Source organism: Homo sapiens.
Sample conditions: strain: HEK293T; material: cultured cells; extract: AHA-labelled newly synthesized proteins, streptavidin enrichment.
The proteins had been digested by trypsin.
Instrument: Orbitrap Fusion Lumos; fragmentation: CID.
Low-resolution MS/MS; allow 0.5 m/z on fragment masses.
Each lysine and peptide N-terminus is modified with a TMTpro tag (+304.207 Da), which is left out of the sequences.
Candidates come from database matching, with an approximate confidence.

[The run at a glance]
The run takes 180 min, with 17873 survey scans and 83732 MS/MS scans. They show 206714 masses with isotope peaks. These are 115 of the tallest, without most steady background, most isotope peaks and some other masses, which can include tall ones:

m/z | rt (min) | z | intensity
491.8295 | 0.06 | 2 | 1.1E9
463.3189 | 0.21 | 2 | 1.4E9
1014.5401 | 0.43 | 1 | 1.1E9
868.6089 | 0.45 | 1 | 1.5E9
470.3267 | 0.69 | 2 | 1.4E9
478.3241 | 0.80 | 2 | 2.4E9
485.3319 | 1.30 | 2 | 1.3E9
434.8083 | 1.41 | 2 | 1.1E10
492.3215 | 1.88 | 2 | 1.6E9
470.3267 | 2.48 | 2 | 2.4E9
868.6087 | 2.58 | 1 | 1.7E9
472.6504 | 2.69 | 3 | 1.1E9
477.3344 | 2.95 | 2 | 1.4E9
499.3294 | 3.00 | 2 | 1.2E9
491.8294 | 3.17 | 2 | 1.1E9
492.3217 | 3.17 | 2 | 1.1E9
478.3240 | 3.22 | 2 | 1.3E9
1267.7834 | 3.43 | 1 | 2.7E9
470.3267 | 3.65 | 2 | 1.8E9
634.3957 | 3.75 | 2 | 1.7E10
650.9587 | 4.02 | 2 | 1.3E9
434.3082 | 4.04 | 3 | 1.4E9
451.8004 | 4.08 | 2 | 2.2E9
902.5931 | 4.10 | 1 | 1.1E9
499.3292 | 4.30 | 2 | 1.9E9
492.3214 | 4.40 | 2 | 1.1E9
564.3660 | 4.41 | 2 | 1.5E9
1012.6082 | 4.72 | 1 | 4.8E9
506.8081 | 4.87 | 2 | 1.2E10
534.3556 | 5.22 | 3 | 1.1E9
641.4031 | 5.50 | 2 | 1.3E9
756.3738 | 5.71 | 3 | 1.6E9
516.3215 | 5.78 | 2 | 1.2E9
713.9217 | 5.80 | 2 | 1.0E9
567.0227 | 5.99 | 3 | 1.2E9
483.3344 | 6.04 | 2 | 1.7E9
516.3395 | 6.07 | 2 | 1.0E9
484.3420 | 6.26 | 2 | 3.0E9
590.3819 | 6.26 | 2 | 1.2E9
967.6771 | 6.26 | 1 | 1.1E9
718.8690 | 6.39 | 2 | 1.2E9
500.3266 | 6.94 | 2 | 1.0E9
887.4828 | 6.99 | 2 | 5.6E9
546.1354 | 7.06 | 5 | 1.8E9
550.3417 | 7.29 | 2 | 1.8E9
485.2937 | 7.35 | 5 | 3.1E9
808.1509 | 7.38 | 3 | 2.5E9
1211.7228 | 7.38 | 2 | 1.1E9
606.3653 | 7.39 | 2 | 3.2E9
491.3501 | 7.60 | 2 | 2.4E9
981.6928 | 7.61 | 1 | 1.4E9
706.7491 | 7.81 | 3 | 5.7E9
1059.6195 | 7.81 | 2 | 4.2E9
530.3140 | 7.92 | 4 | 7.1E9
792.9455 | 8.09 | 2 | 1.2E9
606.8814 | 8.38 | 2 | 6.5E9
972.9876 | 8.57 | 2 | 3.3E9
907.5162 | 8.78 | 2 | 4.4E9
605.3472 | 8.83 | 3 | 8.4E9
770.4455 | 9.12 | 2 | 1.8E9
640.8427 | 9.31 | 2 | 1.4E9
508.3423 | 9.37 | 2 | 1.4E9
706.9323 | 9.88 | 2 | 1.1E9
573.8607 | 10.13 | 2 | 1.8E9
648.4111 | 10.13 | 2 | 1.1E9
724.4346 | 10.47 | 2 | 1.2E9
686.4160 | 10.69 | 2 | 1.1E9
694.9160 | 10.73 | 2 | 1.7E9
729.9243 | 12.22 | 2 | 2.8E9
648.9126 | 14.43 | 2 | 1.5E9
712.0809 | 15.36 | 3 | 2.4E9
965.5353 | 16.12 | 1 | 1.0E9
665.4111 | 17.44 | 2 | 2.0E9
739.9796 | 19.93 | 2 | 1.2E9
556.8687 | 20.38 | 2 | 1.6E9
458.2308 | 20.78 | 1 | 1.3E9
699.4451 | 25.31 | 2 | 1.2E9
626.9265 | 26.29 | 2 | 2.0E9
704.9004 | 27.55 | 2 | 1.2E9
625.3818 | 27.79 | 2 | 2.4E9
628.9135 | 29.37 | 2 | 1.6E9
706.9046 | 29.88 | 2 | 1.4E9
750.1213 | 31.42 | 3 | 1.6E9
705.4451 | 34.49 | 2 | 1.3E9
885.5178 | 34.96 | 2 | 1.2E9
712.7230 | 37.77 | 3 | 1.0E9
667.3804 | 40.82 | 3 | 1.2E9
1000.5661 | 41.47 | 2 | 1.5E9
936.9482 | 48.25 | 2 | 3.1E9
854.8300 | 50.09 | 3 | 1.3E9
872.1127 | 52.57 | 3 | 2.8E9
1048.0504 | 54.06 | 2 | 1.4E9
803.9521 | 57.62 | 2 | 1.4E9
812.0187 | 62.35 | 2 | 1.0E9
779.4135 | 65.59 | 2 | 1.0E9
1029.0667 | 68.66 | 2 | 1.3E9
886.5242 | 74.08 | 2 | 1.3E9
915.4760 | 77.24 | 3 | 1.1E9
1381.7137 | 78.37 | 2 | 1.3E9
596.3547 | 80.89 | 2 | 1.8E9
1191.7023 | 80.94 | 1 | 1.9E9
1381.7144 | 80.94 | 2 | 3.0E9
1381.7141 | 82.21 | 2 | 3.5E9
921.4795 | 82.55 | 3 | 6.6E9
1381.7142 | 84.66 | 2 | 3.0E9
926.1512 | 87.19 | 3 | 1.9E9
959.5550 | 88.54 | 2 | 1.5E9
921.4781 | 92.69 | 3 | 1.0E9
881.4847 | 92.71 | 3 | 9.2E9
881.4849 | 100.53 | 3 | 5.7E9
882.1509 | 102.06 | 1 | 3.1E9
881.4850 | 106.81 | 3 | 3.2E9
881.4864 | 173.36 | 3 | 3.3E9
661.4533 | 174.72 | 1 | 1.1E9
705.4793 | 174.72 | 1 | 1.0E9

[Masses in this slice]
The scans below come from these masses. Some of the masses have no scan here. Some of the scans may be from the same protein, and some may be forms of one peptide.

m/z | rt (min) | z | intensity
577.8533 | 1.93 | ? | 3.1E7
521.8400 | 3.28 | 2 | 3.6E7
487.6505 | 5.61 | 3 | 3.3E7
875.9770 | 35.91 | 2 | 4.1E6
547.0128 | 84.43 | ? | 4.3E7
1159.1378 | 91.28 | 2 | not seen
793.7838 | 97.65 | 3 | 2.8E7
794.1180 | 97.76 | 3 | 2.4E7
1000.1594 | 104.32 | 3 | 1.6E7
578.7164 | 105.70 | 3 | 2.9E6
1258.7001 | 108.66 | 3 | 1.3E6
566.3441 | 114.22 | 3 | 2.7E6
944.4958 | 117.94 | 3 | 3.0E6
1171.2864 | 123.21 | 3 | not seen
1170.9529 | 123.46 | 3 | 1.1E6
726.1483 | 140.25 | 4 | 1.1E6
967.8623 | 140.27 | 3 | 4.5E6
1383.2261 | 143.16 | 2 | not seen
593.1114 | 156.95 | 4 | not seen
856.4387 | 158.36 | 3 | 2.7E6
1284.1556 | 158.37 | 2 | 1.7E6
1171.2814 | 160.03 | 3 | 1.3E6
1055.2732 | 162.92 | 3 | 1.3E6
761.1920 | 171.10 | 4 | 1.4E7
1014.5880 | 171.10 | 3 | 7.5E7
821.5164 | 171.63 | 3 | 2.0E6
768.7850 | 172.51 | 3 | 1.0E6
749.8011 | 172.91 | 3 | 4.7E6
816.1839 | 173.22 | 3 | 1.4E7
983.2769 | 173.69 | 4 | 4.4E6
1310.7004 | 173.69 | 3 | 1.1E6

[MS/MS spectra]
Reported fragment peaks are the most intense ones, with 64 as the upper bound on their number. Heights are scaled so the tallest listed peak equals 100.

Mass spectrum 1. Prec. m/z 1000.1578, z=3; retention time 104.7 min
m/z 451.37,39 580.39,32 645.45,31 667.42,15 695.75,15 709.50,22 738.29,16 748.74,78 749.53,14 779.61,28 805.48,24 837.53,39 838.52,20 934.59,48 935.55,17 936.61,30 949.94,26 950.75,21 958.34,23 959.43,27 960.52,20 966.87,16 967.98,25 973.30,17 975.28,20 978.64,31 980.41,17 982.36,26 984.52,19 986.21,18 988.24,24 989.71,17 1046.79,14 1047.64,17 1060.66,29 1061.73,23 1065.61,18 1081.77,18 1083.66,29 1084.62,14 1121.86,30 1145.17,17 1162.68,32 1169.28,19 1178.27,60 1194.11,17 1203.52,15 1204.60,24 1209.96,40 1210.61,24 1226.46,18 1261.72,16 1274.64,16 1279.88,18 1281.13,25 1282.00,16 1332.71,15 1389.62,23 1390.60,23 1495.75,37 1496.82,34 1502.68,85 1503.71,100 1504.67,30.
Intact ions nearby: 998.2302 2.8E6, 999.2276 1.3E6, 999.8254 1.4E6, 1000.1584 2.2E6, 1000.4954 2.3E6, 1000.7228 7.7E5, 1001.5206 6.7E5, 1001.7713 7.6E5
Labelled peaks: y1 451.37, y2 580.39, b9++ 695.75, y3 709.50, y9++ 748.74, y4 837.53, y4 M+1 838.52, y5 936.61, y6-H2O 1065.61, b15++ 1081.77, y6 1083.66, b7 1204.60, b17++ 1209.96, b8 1261.72, b18++ 1274.64, b9 1390.60, y9 1495.75, y9 M+1 1496.82, b10 1503.71, b10 M+1 1504.67
Sequences that fit:
  YTFN(deam)EDEGELPEWFVQEEK (80%)
  something else (20%)
Protein: pre-rRNA 2'-O-ribose RNA methyltransferase FTSJ3 (FTSJ3, Q8IY81), if the peptide is right

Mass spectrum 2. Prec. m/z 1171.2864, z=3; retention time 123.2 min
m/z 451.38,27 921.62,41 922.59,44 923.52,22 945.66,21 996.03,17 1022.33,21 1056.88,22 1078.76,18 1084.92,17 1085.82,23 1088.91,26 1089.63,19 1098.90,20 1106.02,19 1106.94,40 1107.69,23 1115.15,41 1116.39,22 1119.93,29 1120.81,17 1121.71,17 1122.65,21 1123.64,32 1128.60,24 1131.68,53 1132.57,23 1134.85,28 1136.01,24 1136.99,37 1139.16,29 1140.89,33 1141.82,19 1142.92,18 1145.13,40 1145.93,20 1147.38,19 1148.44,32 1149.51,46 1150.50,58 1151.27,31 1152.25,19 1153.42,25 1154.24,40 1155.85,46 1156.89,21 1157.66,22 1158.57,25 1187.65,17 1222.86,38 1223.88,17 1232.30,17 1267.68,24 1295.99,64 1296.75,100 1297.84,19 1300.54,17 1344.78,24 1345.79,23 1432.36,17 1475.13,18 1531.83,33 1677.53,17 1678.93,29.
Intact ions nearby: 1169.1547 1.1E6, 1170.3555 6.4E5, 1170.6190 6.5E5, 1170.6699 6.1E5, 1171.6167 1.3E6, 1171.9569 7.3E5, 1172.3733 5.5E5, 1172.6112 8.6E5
Labelled peaks: y1 451.38, y5 921.62, b15++ 945.66, b16++ 996.03, b18++ 1088.91, y7 1121.71, y18++ 1157.66, y8 1222.86, y8 M+1 1223.88, b22++ 1295.99, b23++ 1344.78, b25++ 1475.13
Sequences that fit:
  GETHQ(deam)GIGLFPSNFVTADLTAEPEMIK (40%)
  GETHQGIGLFPSN(deam)FVTADLTAEPEMIK (20%)
  GETHQGIGLFPSNFVTADLTAEPEMIK with an M+1 precursor (20%)
  something else (20%)
Protein: Signal transducing adapter molecule 1 (STAM, Q92783), if the peptide is right

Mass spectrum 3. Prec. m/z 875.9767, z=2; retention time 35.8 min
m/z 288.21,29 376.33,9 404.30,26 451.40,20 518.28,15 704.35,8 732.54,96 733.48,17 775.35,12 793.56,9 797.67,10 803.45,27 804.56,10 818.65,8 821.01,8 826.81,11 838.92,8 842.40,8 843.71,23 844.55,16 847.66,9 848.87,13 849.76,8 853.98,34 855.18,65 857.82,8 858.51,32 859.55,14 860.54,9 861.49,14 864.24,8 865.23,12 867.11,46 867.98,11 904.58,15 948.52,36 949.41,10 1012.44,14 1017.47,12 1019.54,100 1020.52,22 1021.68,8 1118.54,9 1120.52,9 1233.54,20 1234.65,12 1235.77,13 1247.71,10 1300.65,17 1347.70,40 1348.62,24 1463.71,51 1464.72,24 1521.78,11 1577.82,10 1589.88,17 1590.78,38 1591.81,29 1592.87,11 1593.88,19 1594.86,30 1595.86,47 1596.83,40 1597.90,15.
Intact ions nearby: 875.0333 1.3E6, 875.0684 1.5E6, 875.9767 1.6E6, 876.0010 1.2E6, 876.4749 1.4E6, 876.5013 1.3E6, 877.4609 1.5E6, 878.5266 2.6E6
Labelled peaks: y2 288.21, a1 376.33, b1 404.30, b3 518.28, b6 803.45, b6 M+1 804.56, precursor-H2O++ 867.11, b7 904.58, y8 948.52, y8 M+1 949.41, b8 1017.47, b9 1118.54, y10 1120.52, y11 1233.54, y11 M+1 1234.65, b10 1247.71, y13 1347.70, y13 M+1 1348.62, b12 1463.71, b12 M+1 1464.72
Sequences that fit:
  VGGLGDTITETDLR (99%)
Protein: Pre-mRNA-splicing factor RBM22 (RBM22, Q9NW64)

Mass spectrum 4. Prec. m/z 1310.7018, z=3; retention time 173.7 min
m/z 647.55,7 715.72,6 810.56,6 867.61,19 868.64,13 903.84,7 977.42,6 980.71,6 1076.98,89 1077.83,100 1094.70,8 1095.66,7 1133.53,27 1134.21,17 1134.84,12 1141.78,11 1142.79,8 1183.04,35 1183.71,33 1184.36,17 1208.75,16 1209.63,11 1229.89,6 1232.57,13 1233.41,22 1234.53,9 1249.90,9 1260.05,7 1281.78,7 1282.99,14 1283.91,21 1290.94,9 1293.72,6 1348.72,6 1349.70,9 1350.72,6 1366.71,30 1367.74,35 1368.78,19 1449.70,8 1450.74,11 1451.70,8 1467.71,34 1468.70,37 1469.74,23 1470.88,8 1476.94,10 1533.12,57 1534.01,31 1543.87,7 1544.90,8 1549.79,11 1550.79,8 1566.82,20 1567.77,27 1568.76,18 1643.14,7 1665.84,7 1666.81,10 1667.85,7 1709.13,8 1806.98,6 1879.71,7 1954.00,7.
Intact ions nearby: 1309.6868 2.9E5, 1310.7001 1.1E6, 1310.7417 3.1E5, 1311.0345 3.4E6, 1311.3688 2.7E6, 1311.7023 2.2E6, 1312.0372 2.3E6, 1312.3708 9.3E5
Labelled peaks: y5 647.55, y6 810.56, y7 867.61, y7 M+1 868.64, b18++ 1076.98, y9 1094.70, b19++ 1133.53, b9 1141.78, b9 M+1 1142.79, b20++ 1183.04, y10 1208.75, y10 M+1 1209.63, b21++ 1232.57, b11-H2O 1281.78, b22++ 1282.99, y12-H2O 1348.72, y12-NH3 1349.70, y12-NH3 M+1 1350.72, y12 1366.71, y13-H2O 1449.70, y13-NH3 1450.74, y13 1467.71, y13 M+1 1468.70, b13 1543.87, y14-NH3 1549.79, y14-NH3 M+1 1550.79, y14 1566.82, y15 1665.84
Sequences that fit:
  SPLLQGGALSAMLDFFQALVVTGTNNLGYMDLLR (90%)
Protein: Cullin-associated NEDD8-dissociated protein 1 (CAND1, Q86VP6)

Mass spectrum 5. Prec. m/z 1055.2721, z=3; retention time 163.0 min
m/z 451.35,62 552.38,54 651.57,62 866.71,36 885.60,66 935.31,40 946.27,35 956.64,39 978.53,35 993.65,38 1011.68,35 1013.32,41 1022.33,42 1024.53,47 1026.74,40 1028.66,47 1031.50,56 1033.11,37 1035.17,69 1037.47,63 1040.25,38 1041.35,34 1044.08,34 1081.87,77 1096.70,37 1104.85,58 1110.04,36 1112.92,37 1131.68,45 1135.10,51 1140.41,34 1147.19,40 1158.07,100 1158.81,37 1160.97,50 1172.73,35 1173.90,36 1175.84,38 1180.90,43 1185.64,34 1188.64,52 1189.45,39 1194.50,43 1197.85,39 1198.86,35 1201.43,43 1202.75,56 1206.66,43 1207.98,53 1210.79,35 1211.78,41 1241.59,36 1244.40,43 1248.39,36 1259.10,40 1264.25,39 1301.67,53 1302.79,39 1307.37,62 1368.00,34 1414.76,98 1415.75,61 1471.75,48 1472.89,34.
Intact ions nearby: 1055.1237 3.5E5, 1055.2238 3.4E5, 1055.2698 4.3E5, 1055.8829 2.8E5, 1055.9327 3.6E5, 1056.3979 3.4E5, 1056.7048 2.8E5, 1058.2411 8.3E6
Labelled peaks: y1 451.35, y2 552.38, y3 651.57, y5 885.60, y6 956.64, b21++ 1104.85, b10 1131.68, b22++ 1140.41, y21++ 1188.64, b11 1202.75, b12 1301.67, b12 M+1 1302.79, b13 1414.76, b13 M+1 1415.75, b14 1471.75, b14 M+1 1472.89
Sequences that fit:
  ADGLGAGDVAAVLGPLGLQEVASFVTK (90%)
Protein: Thiamine-triphosphatase (THTPA, Q9BU02)

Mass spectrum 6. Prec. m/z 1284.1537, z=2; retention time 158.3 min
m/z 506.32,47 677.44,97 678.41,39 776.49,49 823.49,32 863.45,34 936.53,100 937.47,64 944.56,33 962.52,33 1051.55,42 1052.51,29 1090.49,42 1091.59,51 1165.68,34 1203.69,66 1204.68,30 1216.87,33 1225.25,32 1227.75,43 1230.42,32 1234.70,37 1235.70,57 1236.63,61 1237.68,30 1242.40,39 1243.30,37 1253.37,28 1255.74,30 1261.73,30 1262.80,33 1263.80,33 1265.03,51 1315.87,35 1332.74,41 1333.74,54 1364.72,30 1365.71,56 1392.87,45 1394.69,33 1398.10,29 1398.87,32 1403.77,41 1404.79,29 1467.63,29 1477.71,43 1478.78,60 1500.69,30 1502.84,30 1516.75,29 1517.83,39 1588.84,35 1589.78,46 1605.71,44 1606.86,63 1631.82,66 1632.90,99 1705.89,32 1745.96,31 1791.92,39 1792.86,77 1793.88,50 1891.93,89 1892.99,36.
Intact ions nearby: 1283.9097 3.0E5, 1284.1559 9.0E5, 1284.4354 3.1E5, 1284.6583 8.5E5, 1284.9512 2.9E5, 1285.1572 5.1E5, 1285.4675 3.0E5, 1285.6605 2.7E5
Labelled peaks: y4 506.32, b3 677.44, b3 M+1 678.41, b4 776.49, y7 823.49, b5 863.45, y8 936.53, y8 M+1 937.47, b6-H2O 944.56, b6 962.52, y9 1051.55, y9 M+1 1052.51, b7 1090.49, b8 1203.69, b8 M+1 1204.68, y11 1235.70, b9 1332.74, y12 1364.72, b10 1403.77, b10 M+1 1404.79, y13 1477.71, b11 1516.75, y14 1605.71, b12 1631.82, y16 1791.92
Sequences that fit:
  QEDVSVQLEALDIMADMLSR (99%)
Protein: Cullin-associated NEDD8-dissociated protein 1 (CAND1, Q86VP6)

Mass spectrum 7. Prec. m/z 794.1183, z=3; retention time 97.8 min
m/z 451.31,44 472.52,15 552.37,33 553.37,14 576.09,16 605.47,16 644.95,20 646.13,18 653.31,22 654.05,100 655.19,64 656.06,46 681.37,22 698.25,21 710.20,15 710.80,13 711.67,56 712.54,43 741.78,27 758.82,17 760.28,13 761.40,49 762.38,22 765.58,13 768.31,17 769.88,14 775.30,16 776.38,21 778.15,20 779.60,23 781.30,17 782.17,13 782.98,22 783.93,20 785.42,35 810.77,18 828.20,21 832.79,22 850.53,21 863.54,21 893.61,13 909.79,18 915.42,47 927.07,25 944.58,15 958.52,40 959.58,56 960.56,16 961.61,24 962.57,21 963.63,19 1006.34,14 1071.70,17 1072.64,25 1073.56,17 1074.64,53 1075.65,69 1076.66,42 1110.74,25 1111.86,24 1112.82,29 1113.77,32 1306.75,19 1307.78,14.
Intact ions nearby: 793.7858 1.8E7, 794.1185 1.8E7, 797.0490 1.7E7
Labelled peaks: y1 451.31, y2 552.37, y2 M+1 553.37, y7++ 605.47, y8++ 654.05, y3 681.37, b10++ 711.67, b4 761.40, b4 M+1 762.38, y11++ 810.77, b12++ 850.53, y5 959.58, y5 M+1 960.56, b6 961.61, y6 1072.64, y6 M+1 1073.56, b7 1074.64, y8 1306.75, y8 M+1 1307.78
Sequences that fit:
  DLLDTVLPHLYN(deam)ETK (90%)
Protein: Cullin-associated NEDD8-dissociated protein 1 (CAND1, Q86VP6)

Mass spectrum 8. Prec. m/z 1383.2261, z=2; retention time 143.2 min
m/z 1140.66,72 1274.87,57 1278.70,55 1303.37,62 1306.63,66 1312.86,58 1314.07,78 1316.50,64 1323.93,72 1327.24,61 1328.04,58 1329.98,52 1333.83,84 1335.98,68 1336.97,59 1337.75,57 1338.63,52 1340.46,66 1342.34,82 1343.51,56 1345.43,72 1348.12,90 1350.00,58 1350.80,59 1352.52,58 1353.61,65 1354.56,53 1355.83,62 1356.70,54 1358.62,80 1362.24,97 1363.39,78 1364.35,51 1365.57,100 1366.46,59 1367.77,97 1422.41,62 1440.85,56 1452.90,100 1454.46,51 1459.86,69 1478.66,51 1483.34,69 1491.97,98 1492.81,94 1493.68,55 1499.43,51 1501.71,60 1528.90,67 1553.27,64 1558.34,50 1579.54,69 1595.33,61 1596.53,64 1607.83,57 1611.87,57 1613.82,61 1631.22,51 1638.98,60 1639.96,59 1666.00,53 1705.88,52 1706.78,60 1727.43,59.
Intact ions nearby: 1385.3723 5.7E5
Labelled peaks: nothing assigned
Sequences that fit: no peptide assigned

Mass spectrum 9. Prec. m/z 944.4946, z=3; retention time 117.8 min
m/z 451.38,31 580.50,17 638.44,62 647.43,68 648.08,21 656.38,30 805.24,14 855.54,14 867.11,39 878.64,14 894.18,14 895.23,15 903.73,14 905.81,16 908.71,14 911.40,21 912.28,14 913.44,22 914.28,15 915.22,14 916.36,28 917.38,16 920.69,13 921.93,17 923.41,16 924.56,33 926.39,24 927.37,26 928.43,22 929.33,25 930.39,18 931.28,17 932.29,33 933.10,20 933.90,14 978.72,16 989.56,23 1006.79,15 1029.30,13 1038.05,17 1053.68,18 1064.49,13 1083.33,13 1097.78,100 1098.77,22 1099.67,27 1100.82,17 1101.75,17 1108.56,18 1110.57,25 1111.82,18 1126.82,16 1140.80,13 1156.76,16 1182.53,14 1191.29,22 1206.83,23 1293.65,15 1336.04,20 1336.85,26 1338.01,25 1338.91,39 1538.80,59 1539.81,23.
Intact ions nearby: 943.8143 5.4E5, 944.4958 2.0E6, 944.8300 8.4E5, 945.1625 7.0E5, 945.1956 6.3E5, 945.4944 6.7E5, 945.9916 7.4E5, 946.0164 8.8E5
Labelled peaks: y1 451.38, y2 580.50, b3 638.44, b8++ 647.43, y4 855.54, b12++ 867.11, y12++ 920.69, b13++ 932.29, y15++ 1097.78, y6 1099.67, y6 M+1 1100.82, b16++ 1126.82, b8 1293.65, y10 1538.80, y10 M+1 1539.81
Sequences that fit:
  FADTRPWDPLNDMIQFEK (98%)
Protein: Oxysterol-binding protein-related protein 8 (OSBPL8, Q9BZF1)

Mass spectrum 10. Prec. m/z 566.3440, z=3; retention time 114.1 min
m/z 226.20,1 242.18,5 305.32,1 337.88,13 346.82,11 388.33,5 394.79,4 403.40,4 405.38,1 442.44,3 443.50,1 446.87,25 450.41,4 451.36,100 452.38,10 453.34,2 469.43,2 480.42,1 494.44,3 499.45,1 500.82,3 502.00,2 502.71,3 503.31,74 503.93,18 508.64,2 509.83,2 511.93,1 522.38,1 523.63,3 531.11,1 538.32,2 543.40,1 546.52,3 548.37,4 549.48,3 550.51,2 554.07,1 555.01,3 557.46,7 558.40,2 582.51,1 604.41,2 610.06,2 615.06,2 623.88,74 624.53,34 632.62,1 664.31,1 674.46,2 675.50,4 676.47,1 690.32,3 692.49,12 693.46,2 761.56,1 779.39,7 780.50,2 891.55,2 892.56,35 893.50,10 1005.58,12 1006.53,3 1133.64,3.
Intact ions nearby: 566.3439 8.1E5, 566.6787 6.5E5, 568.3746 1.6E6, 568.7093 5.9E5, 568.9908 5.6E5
Labelled peaks: b3-H2O++ 337.88, b3++ 346.82, b4++ 403.40, y5++ 446.87, y1 451.36, y1 M+1 452.38, y6-H2O++ 494.44, y6++ 503.31, b8-H2O++ 615.06, b8++ 623.88, b3 692.49, b3 M+1 693.46, y5 892.56, y5 M+1 893.50, y6 1005.58, y6 M+1 1006.53
Sequences that fit:
  SYHLQIVTK (35%)
  something else (65%)
Protein: Indoleamine 2,3-dioxygenase 1 (IDO1, P14902), if the peptide is right

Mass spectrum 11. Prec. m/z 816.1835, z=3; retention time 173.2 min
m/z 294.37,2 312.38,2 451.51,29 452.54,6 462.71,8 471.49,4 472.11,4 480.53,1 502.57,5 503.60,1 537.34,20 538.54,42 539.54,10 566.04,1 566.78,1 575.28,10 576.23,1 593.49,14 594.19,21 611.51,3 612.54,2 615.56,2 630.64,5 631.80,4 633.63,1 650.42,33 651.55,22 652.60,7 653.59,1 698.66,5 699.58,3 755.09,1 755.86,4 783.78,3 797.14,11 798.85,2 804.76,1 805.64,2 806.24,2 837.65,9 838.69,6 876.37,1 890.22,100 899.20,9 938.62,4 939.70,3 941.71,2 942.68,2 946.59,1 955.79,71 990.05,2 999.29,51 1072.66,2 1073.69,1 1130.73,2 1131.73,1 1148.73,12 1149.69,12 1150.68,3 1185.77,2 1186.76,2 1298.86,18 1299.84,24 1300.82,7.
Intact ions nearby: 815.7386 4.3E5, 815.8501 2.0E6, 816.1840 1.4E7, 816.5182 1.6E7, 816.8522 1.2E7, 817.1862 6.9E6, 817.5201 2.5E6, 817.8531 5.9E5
Labelled peaks: y1 451.51, y1 M+1 452.54, y2 538.54, y2 M+1 539.54, y7++ 575.28, b8++ 593.49, b3 630.64, b9++ 650.42, b10++ 698.66, y4 837.65, y4 M+1 838.69, y5 938.62, y5 M+1 939.70, b6 941.71, b6 M+1 942.68, b7 1072.66, b7 M+1 1073.69, y7 1148.73, b8 1185.77, b8 M+1 1186.76, b9 1298.86
Sequences that fit:
  LIVPTIMLLPLTWLSK (99%)
Protein: NADH-ubiquinone oxidoreductase chain 4 (MT-ND4, P03905)

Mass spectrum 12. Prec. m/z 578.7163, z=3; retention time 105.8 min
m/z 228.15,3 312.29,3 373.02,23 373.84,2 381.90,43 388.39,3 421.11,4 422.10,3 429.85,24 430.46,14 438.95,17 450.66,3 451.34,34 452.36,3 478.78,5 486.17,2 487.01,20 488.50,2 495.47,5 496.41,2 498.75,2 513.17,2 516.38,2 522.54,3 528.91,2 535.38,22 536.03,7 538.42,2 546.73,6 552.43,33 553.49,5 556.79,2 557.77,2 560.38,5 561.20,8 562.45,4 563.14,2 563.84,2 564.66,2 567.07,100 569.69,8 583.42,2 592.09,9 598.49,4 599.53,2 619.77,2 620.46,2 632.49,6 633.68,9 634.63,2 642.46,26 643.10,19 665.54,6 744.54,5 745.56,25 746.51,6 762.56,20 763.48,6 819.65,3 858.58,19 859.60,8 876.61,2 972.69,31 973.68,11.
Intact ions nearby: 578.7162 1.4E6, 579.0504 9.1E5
Labelled peaks: y4++ 381.90, b5++ or y5-H2O++ 429.85, y5++ 438.95, y1 451.34, y1 M+1 452.36, b6++ 487.01, y6++ 495.47, b7++ or y2-NH3 535.38, y2 552.43, y2 M+1 553.49, b8++ 592.09, b3 632.49, b9-H2O++ 633.68, b9++ 642.46, y3 665.54, y4-H2O 744.54, b4 745.56, b4 M+1 746.51, y4 762.56, y4 M+1 763.48, b5 or y5-H2O 858.58, y5 876.61, b6 972.69, b6 M+1 973.68
Sequences that fit:
  LTLILNPLTK (99%)
Protein: NADH-ubiquinone oxidoreductase chain 4 (MT-ND4, P03905)

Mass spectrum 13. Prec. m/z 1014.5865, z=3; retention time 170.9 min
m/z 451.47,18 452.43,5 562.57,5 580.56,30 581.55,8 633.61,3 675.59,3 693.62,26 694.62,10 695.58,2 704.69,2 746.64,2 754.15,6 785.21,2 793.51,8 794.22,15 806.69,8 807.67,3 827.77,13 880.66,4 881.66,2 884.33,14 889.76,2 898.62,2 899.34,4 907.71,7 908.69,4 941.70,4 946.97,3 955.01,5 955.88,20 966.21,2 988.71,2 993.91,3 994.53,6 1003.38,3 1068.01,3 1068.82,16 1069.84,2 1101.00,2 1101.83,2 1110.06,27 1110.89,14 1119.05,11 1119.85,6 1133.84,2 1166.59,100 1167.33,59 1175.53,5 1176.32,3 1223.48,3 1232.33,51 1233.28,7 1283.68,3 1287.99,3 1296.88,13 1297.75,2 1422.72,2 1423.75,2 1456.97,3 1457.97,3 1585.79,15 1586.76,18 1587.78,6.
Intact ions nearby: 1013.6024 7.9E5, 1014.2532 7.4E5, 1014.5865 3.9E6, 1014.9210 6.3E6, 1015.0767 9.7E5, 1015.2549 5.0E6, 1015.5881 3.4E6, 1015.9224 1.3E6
Labelled peaks: y1 451.47, y2-H2O 562.57, y2 580.56, y2 M+1 581.55, y3-H2O 675.59, y3 693.62, b11++ 793.51, y4 806.69, y4 M+1 807.67, b5 880.66, b5 M+1 881.66, b13++ 898.62, y5 907.71, y5 M+1 908.69, b17-H2O++ 1110.06, b17++ 1119.05, y7 1133.84, b18-H2O++ or y18-NH3++ 1166.59, b10 1422.72, b10 M+1 1423.75, y10 1456.97, b11 1585.79, b11 M+1 1586.76
Sequences that fit:
  FLESVEGNQNYPLLLLTLLEK (99%)
Protein: Exportin-2 (CSE1L, P55060)

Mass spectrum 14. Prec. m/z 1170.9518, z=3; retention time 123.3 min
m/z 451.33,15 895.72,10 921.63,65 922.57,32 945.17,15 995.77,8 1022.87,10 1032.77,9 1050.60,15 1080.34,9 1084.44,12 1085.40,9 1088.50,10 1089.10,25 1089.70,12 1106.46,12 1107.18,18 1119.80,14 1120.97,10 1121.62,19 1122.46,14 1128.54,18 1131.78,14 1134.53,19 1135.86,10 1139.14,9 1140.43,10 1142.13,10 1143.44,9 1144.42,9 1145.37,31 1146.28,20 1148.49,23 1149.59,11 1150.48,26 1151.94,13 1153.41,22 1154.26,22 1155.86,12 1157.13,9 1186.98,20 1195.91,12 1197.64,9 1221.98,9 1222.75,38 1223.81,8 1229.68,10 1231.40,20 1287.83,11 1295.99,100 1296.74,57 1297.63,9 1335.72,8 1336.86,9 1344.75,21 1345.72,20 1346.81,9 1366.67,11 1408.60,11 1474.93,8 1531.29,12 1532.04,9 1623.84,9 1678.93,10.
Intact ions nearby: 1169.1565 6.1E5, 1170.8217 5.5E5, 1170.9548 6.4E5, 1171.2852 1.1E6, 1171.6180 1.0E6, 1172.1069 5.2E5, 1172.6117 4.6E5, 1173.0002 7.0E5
Labelled peaks: y1 451.33, b14++ 895.72, y5 921.63, y5 M+1 922.57, b15++ 945.17, b16++ 995.77, y6 1050.60, b8 or y17++ 1084.44, b18++ 1088.50, y7 1121.62, y7 M+1 1122.46, b19++ 1145.37, b20++ 1195.91, b9 1197.64, y8 1222.75, y8 M+1 1223.81, b21++ 1231.40, b22++ 1295.99, y9 1335.72, b10 1344.75, b10 M+1 1345.72, b24++ 1408.60
Sequences that fit:
  GETHQGIGLFPSNFVTADLTAEPEMIK (99%)
Protein: Signal transducing adapter molecule 1 (STAM, Q92783)

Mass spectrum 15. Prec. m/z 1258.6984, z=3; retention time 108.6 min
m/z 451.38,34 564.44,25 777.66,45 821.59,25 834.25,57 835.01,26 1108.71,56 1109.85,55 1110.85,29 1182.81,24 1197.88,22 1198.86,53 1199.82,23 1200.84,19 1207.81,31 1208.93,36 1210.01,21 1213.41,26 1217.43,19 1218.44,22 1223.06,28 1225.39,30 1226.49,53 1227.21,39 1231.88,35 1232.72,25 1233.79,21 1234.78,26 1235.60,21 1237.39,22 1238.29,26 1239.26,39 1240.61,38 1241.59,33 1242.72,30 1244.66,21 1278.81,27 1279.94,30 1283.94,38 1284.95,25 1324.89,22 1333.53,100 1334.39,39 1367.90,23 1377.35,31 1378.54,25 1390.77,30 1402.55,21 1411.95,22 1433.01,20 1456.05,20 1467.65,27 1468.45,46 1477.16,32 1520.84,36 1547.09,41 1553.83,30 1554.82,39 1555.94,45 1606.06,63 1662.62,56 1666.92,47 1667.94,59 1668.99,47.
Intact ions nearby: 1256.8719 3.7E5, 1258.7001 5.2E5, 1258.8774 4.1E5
Labelled peaks: nothing assigned
Sequences that fit: unknown

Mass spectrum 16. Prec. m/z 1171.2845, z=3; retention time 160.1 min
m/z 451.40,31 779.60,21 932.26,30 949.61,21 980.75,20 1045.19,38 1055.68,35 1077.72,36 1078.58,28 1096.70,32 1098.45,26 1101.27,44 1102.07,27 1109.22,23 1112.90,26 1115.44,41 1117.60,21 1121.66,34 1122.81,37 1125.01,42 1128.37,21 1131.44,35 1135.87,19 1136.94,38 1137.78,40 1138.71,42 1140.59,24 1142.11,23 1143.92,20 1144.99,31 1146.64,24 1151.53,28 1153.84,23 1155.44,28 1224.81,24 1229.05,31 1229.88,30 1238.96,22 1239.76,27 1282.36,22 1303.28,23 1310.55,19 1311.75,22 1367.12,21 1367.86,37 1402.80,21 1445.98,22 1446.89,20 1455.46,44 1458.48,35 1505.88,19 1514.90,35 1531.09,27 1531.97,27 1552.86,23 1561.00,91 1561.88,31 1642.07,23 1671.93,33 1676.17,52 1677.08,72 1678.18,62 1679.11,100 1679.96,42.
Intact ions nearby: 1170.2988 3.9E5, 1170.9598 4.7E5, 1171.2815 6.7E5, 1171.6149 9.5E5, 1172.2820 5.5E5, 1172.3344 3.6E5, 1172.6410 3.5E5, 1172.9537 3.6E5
Labelled peaks: y1 451.40, y4 779.60, b6 949.61, y15++ 980.75, b16++ 1045.19, y6 1055.68, b7 1096.70, y17++ 1101.27, b18-H2O++ 1128.37, y18-H2O++ 1135.87, b18++ 1136.94, y18++ 1144.99, b8 1224.81, b20++ 1229.05, y8 1239.76, y20++ 1282.36, b9 1311.75, b22++ 1367.12, b24-H2O++ 1458.48, b11 1552.86, y25++ 1561.00, y12 1671.93
Sequences that fit:
  SPLMSEFQSQISSNPELAAIFESIQK + a sodium ion in place of a proton (+21.982 Da) (site open) (90%)
Protein: Cullin-associated NEDD8-dissociated protein 1 (CAND1, Q86VP6)

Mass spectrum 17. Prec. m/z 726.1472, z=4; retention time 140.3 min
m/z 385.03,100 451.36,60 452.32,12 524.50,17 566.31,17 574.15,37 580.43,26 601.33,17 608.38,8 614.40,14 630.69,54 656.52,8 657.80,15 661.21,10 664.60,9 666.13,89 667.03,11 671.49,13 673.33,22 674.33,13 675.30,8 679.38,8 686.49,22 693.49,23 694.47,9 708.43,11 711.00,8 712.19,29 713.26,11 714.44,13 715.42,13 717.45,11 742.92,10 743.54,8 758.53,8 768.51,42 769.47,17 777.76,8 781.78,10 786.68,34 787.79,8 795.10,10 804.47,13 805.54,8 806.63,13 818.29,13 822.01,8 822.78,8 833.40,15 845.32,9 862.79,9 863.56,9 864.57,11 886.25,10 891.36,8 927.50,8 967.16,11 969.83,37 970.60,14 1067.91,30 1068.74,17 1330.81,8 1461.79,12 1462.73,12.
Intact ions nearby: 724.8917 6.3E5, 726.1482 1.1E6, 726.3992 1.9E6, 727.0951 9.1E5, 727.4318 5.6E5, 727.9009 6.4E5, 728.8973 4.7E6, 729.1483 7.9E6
Labelled peaks: y4++ 385.03, y1 451.36, y1 M+1 452.32, b7++ 574.15, y2 614.40, b8++ 630.69, b9++ 666.13, y3 671.49, y4 768.51, y4 M+1 769.47, y11++ 786.68, y12++ 822.01, b14++ 969.83, b16++ 1067.91, b9 1330.81, b10 1461.79, b10 M+1 1462.73
Sequences that fit:
  WLDTQVVLAMPYDTPVPGYK (90%)
Protein: Glycogen phosphorylase, brain form (PYGB, P11216)

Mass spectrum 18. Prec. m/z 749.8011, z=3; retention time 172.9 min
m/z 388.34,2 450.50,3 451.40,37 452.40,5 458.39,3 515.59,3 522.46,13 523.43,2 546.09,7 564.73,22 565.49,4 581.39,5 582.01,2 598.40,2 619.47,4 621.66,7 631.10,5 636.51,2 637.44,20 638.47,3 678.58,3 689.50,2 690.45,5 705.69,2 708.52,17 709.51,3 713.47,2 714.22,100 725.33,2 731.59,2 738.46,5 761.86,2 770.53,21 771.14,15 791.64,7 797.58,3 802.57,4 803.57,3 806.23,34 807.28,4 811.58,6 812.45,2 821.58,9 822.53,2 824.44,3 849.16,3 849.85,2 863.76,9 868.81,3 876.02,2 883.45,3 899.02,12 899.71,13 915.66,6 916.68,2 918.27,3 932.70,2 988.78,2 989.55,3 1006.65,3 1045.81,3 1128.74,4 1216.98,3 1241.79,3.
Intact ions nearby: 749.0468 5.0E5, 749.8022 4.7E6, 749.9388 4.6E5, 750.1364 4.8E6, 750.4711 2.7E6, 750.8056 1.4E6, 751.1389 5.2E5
Labelled peaks: y1 451.40, y1 M+1 452.40, y2 522.46, y2 M+1 523.43, b8++ 564.73, y3-H2O 619.47, y3 637.44, y3 M+1 638.47, b10++ 678.58, b4 689.50, y4-H2O 690.45, y4 708.52, y4 M+1 709.51, b11++ 714.22, b12++ 770.53, b5 802.57, b13++ 806.23, y5 821.58, y5 M+1 822.53, b14++ 863.76, b15++ 899.02, b6 915.66, b6 M+1 916.68, y7 1006.65, b8 1128.74, b9 1241.79
Sequences that fit:
  SLLALINVLNALADAK (99%)
Protein: Kinesin-like protein KIF18B (KIF18B, Q86Y91)

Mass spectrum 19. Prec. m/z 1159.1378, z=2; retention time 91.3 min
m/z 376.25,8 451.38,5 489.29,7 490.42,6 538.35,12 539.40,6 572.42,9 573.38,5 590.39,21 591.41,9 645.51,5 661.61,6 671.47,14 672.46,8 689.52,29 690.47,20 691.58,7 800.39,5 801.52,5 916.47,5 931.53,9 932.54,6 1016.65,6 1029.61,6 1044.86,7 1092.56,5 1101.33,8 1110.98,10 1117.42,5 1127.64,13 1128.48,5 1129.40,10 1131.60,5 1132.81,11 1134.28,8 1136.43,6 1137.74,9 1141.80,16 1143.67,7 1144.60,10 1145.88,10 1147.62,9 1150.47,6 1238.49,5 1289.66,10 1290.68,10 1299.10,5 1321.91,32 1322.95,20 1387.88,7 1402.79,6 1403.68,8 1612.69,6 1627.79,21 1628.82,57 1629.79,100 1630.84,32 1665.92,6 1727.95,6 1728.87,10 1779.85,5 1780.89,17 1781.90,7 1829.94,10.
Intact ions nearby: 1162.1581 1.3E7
Labelled peaks: b1 376.25, y1 451.38, b2 489.29, y2 538.35, b3-H2O 572.42, b3 590.39, b3 M+1 591.41, y8++ 645.51, a4 661.61, b4-H2O 671.47, b4 689.52, y4 800.39, y5 931.53, y5 M+1 932.54, y8 1289.66, y8 M+1 1290.68, y9 1402.79, y11 1628.82, y12 1727.95, b13 1779.85
Sequences that fit:
  ALTVPELTQQ(deam)MFDSK (55%)
  ALTVPELTQ(deam)QMFDSK (40%)
Same sequence; the site is what is uncertain.
Protein: Tubulin beta-2A chain (TUBB2A, Q13885) (or a close relative)

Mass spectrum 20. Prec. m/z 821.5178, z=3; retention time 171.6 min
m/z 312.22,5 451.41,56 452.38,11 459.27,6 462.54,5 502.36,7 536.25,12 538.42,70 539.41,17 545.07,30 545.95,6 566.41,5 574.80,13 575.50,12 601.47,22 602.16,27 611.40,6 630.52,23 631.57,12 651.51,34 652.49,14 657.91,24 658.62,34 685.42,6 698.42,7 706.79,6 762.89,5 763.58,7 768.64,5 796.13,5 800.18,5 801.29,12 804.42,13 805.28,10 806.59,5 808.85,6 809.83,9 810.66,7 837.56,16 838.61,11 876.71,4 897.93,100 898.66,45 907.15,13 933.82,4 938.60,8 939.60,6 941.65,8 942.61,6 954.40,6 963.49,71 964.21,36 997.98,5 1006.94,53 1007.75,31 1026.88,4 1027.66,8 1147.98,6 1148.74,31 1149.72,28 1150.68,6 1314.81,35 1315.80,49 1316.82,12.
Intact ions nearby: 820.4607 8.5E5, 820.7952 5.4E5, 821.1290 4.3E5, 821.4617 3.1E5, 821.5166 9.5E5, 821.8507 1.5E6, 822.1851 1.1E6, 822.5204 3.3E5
Compared with scan 11, this peptide measures about 16.00 Da heavier. Shared peaks include that scan's b3, b6, y1, y2, y4, y5 and y7. Shifted by that mass, divided by the ion's charge: scan 11's b8++ to 601.47, b9 to 1314.81.
Labelled peaks: y1 451.41, y1 M+1 452.38, y2 538.42, y2 M+1 539.41, b7++ 545.07, b8++ 601.47, b3 630.52, y3 651.51, y3 M+1 652.49, b9++ 657.91, y4 837.56, b13-H2O++ 897.93, y5 938.60, b6 941.65, b6 M+1 942.61, b14++ 963.49, b15++ 1006.94, y7 1148.74, b9 1314.81
Sequences that fit:
  LIVPTIM(ox)LLPLTWLSK (99%)
Protein: NADH-ubiquinone oxidoreductase chain 4 (MT-ND4, P03905)

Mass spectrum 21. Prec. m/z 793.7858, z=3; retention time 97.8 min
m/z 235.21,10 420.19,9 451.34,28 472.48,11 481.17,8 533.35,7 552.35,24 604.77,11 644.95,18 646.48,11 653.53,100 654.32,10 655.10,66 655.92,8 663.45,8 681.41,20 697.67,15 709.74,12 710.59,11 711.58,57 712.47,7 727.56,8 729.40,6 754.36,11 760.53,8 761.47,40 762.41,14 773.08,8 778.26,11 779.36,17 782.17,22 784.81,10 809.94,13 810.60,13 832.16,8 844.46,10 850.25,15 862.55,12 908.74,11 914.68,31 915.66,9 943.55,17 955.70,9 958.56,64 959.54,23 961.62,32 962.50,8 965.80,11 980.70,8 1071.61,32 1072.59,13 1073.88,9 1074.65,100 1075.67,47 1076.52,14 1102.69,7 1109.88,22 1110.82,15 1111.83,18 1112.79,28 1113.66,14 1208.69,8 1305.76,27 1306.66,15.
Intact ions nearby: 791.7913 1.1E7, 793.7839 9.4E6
Against scan 7, the neutral mass is about 1.00 Da lighter. Shared peaks include that scan's b4, b6, b7, b10++, b12++, y1, y2 and y3.
Labelled peaks: b1 420.19, y1 451.34, b2 533.35, y2 552.35, y7++ 604.77, b3 646.48, y8++ 653.53, b9++ 655.10, y3-H2O 663.45, y3 681.41, b10++ 711.58, b4 761.47, b4 M+1 762.41, y11++ 809.94, b5-H2O 844.46, b12++ 850.25, b5 862.55, b13++ 914.68, b6-H2O 943.55, y5 958.56, y5 M+1 959.54, b6 961.62, b6 M+1 962.50, y14++ 980.70, y6 1071.61, y6 M+1 1072.59, b7 1074.65, b7 M+1 1075.67, y7 1208.69, y8 1305.76, y8 M+1 1306.66
Sequences that fit:
  DLLDTVLPHLYNETK (99%)
Protein: Cullin-associated NEDD8-dissociated protein 1 (CAND1, Q86VP6)

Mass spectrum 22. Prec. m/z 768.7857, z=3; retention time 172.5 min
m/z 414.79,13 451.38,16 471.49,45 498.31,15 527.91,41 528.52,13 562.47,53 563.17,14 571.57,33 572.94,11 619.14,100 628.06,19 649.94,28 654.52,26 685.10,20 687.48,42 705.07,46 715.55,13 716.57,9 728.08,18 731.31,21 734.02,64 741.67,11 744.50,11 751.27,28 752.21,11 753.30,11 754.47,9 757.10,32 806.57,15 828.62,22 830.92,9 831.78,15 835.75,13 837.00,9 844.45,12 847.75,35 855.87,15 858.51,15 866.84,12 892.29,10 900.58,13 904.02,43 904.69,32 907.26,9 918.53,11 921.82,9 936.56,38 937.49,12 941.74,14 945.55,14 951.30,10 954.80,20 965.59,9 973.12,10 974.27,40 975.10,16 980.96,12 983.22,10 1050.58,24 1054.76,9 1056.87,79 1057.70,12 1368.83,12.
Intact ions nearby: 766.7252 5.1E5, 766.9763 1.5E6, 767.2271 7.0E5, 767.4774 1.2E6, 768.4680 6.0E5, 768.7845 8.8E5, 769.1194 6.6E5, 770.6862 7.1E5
Labelled peaks: b6++ 471.49, y5 498.31, b8++ 571.57, b9-H2O++ 619.14, b9++ 628.06, b10++ 685.10, b4 715.55, b5 828.62, b13++ 847.75, b14++ 904.02, y9 936.56, y9 M+1 937.49, b6 941.74, b15++ 954.80, b16-H2O++ 974.27, b16++ 983.22, y10 1050.58, b7 1054.76, b17++ 1056.87, b10 1368.83
Sequences that fit:
  LSPILLLSLNPDIITGFSS (90%)
Protein: NADH-ubiquinone oxidoreductase chain 4 (MT-ND4, P03905)

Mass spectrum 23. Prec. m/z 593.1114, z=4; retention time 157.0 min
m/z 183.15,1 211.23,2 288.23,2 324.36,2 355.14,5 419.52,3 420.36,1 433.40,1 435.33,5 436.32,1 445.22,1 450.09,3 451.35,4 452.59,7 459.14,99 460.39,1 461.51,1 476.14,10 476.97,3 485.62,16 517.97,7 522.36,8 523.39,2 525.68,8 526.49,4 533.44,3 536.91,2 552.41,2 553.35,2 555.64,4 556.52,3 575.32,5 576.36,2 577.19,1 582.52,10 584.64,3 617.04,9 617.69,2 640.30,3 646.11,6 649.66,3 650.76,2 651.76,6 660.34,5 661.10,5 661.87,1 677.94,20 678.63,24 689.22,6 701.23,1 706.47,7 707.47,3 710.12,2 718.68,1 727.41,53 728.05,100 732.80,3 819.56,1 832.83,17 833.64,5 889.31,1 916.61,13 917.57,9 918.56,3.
Labelled peaks: y3 435.33, y3 M+1 436.32, y8++ 459.14, y4 522.36, y4 M+1 523.39, b2 533.44, y10++ 536.91, y5-H2O 575.32, b9++ 649.66, y6 706.47, y6 M+1 707.47, b11++ 727.41, b13++ 832.83, y8 916.61, y8 M+1 917.57
Sequences that fit:
  IDLRPVLGEGVPILASFLR (99%)
Protein: Cullin-associated NEDD8-dissociated protein 1 (CAND1, Q86VP6)

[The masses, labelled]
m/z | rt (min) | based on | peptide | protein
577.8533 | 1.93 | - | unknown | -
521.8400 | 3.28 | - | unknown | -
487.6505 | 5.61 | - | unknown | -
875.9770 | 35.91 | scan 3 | VGGLGDTITETDLR | RBM22
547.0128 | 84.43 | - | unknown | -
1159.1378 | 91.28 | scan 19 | ALTVPELTQQ(deam)MFDSK (site uncertain) | TUBB2A (or a close relative)
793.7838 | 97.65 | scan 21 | DLLDTVLPHLYNETK | CAND1
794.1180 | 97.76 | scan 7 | DLLDTVLPHLYN(deam)ETK | CAND1
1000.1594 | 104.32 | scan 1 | YTFN(deam)EDEGELPEWFVQEEK (uncertain) | FTSJ3, if the peptide is right
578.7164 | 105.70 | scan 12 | LTLILNPLTK | MT-ND4
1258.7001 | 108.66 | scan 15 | unknown | -
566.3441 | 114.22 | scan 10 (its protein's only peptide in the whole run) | SYHLQIVTK (only a guess) | IDO1, if the peptide is right (rests on one peptide)
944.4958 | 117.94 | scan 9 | FADTRPWDPLNDMIQFEK | OSBPL8
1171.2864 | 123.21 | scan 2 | GETHQ(deam)GIGLFPSNFVTADLTAEPEMIK (only a guess) | STAM, if the peptide is right
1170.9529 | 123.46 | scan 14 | GETHQGIGLFPSNFVTADLTAEPEMIK | STAM
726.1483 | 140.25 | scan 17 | WLDTQVVLAMPYDTPVPGYK | PYGB
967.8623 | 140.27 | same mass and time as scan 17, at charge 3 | WLDTQVVLAMPYDTPVPGYK | PYGB
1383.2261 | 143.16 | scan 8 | unknown | -
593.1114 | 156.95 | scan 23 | IDLRPVLGEGVPILASFLR | CAND1
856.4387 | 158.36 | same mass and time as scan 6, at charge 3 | QEDVSVQLEALDIMADMLSR | CAND1
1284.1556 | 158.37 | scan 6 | QEDVSVQLEALDIMADMLSR | CAND1
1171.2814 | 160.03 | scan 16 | SPLMSEFQSQISSNPELAAIFESIQK with a sodium ion in place of a proton (+21.982 Da) (unlocalised) | CAND1
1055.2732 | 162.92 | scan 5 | ADGLGAGDVAAVLGPLGLQEVASFVTK | THTPA
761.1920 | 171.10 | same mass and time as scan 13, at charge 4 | FLESVEGNQNYPLLLLTLLEK | CSE1L
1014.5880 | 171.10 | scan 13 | FLESVEGNQNYPLLLLTLLEK | CSE1L
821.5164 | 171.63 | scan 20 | LIVPTIM(ox)LLPLTWLSK | MT-ND4
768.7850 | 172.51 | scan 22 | LSPILLLSLNPDIITGFSS | MT-ND4
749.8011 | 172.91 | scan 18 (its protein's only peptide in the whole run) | SLLALINVLNALADAK | KIF18B (rests on one peptide)
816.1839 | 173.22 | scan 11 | LIVPTIMLLPLTWLSK | MT-ND4
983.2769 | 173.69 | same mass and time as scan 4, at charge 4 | SPLLQGGALSAMLDFFQALVVTGTNNLGYMDLLR | CAND1
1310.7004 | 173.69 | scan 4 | SPLLQGGALSAMLDFFQALVVTGTNNLGYMDLLR | CAND1

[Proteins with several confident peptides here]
- Scans 4, 6, 7, 16, 21 and 23: 5 peptides of Cullin-associated NEDD8-dissociated protein 1 (CAND1, Q86VP6). These scans cover residues 145-164, 642-660, 744-777, 1043-1057 and 1192-1217 of its 1230 residues.
- Scans 11, 12, 20 and 22: 3 peptides of NADH-ubiquinone oxidoreductase chain 4 (MT-ND4, P03905). These scans cover residues 4-19, 246-255 and 441-459 of its 459 residues.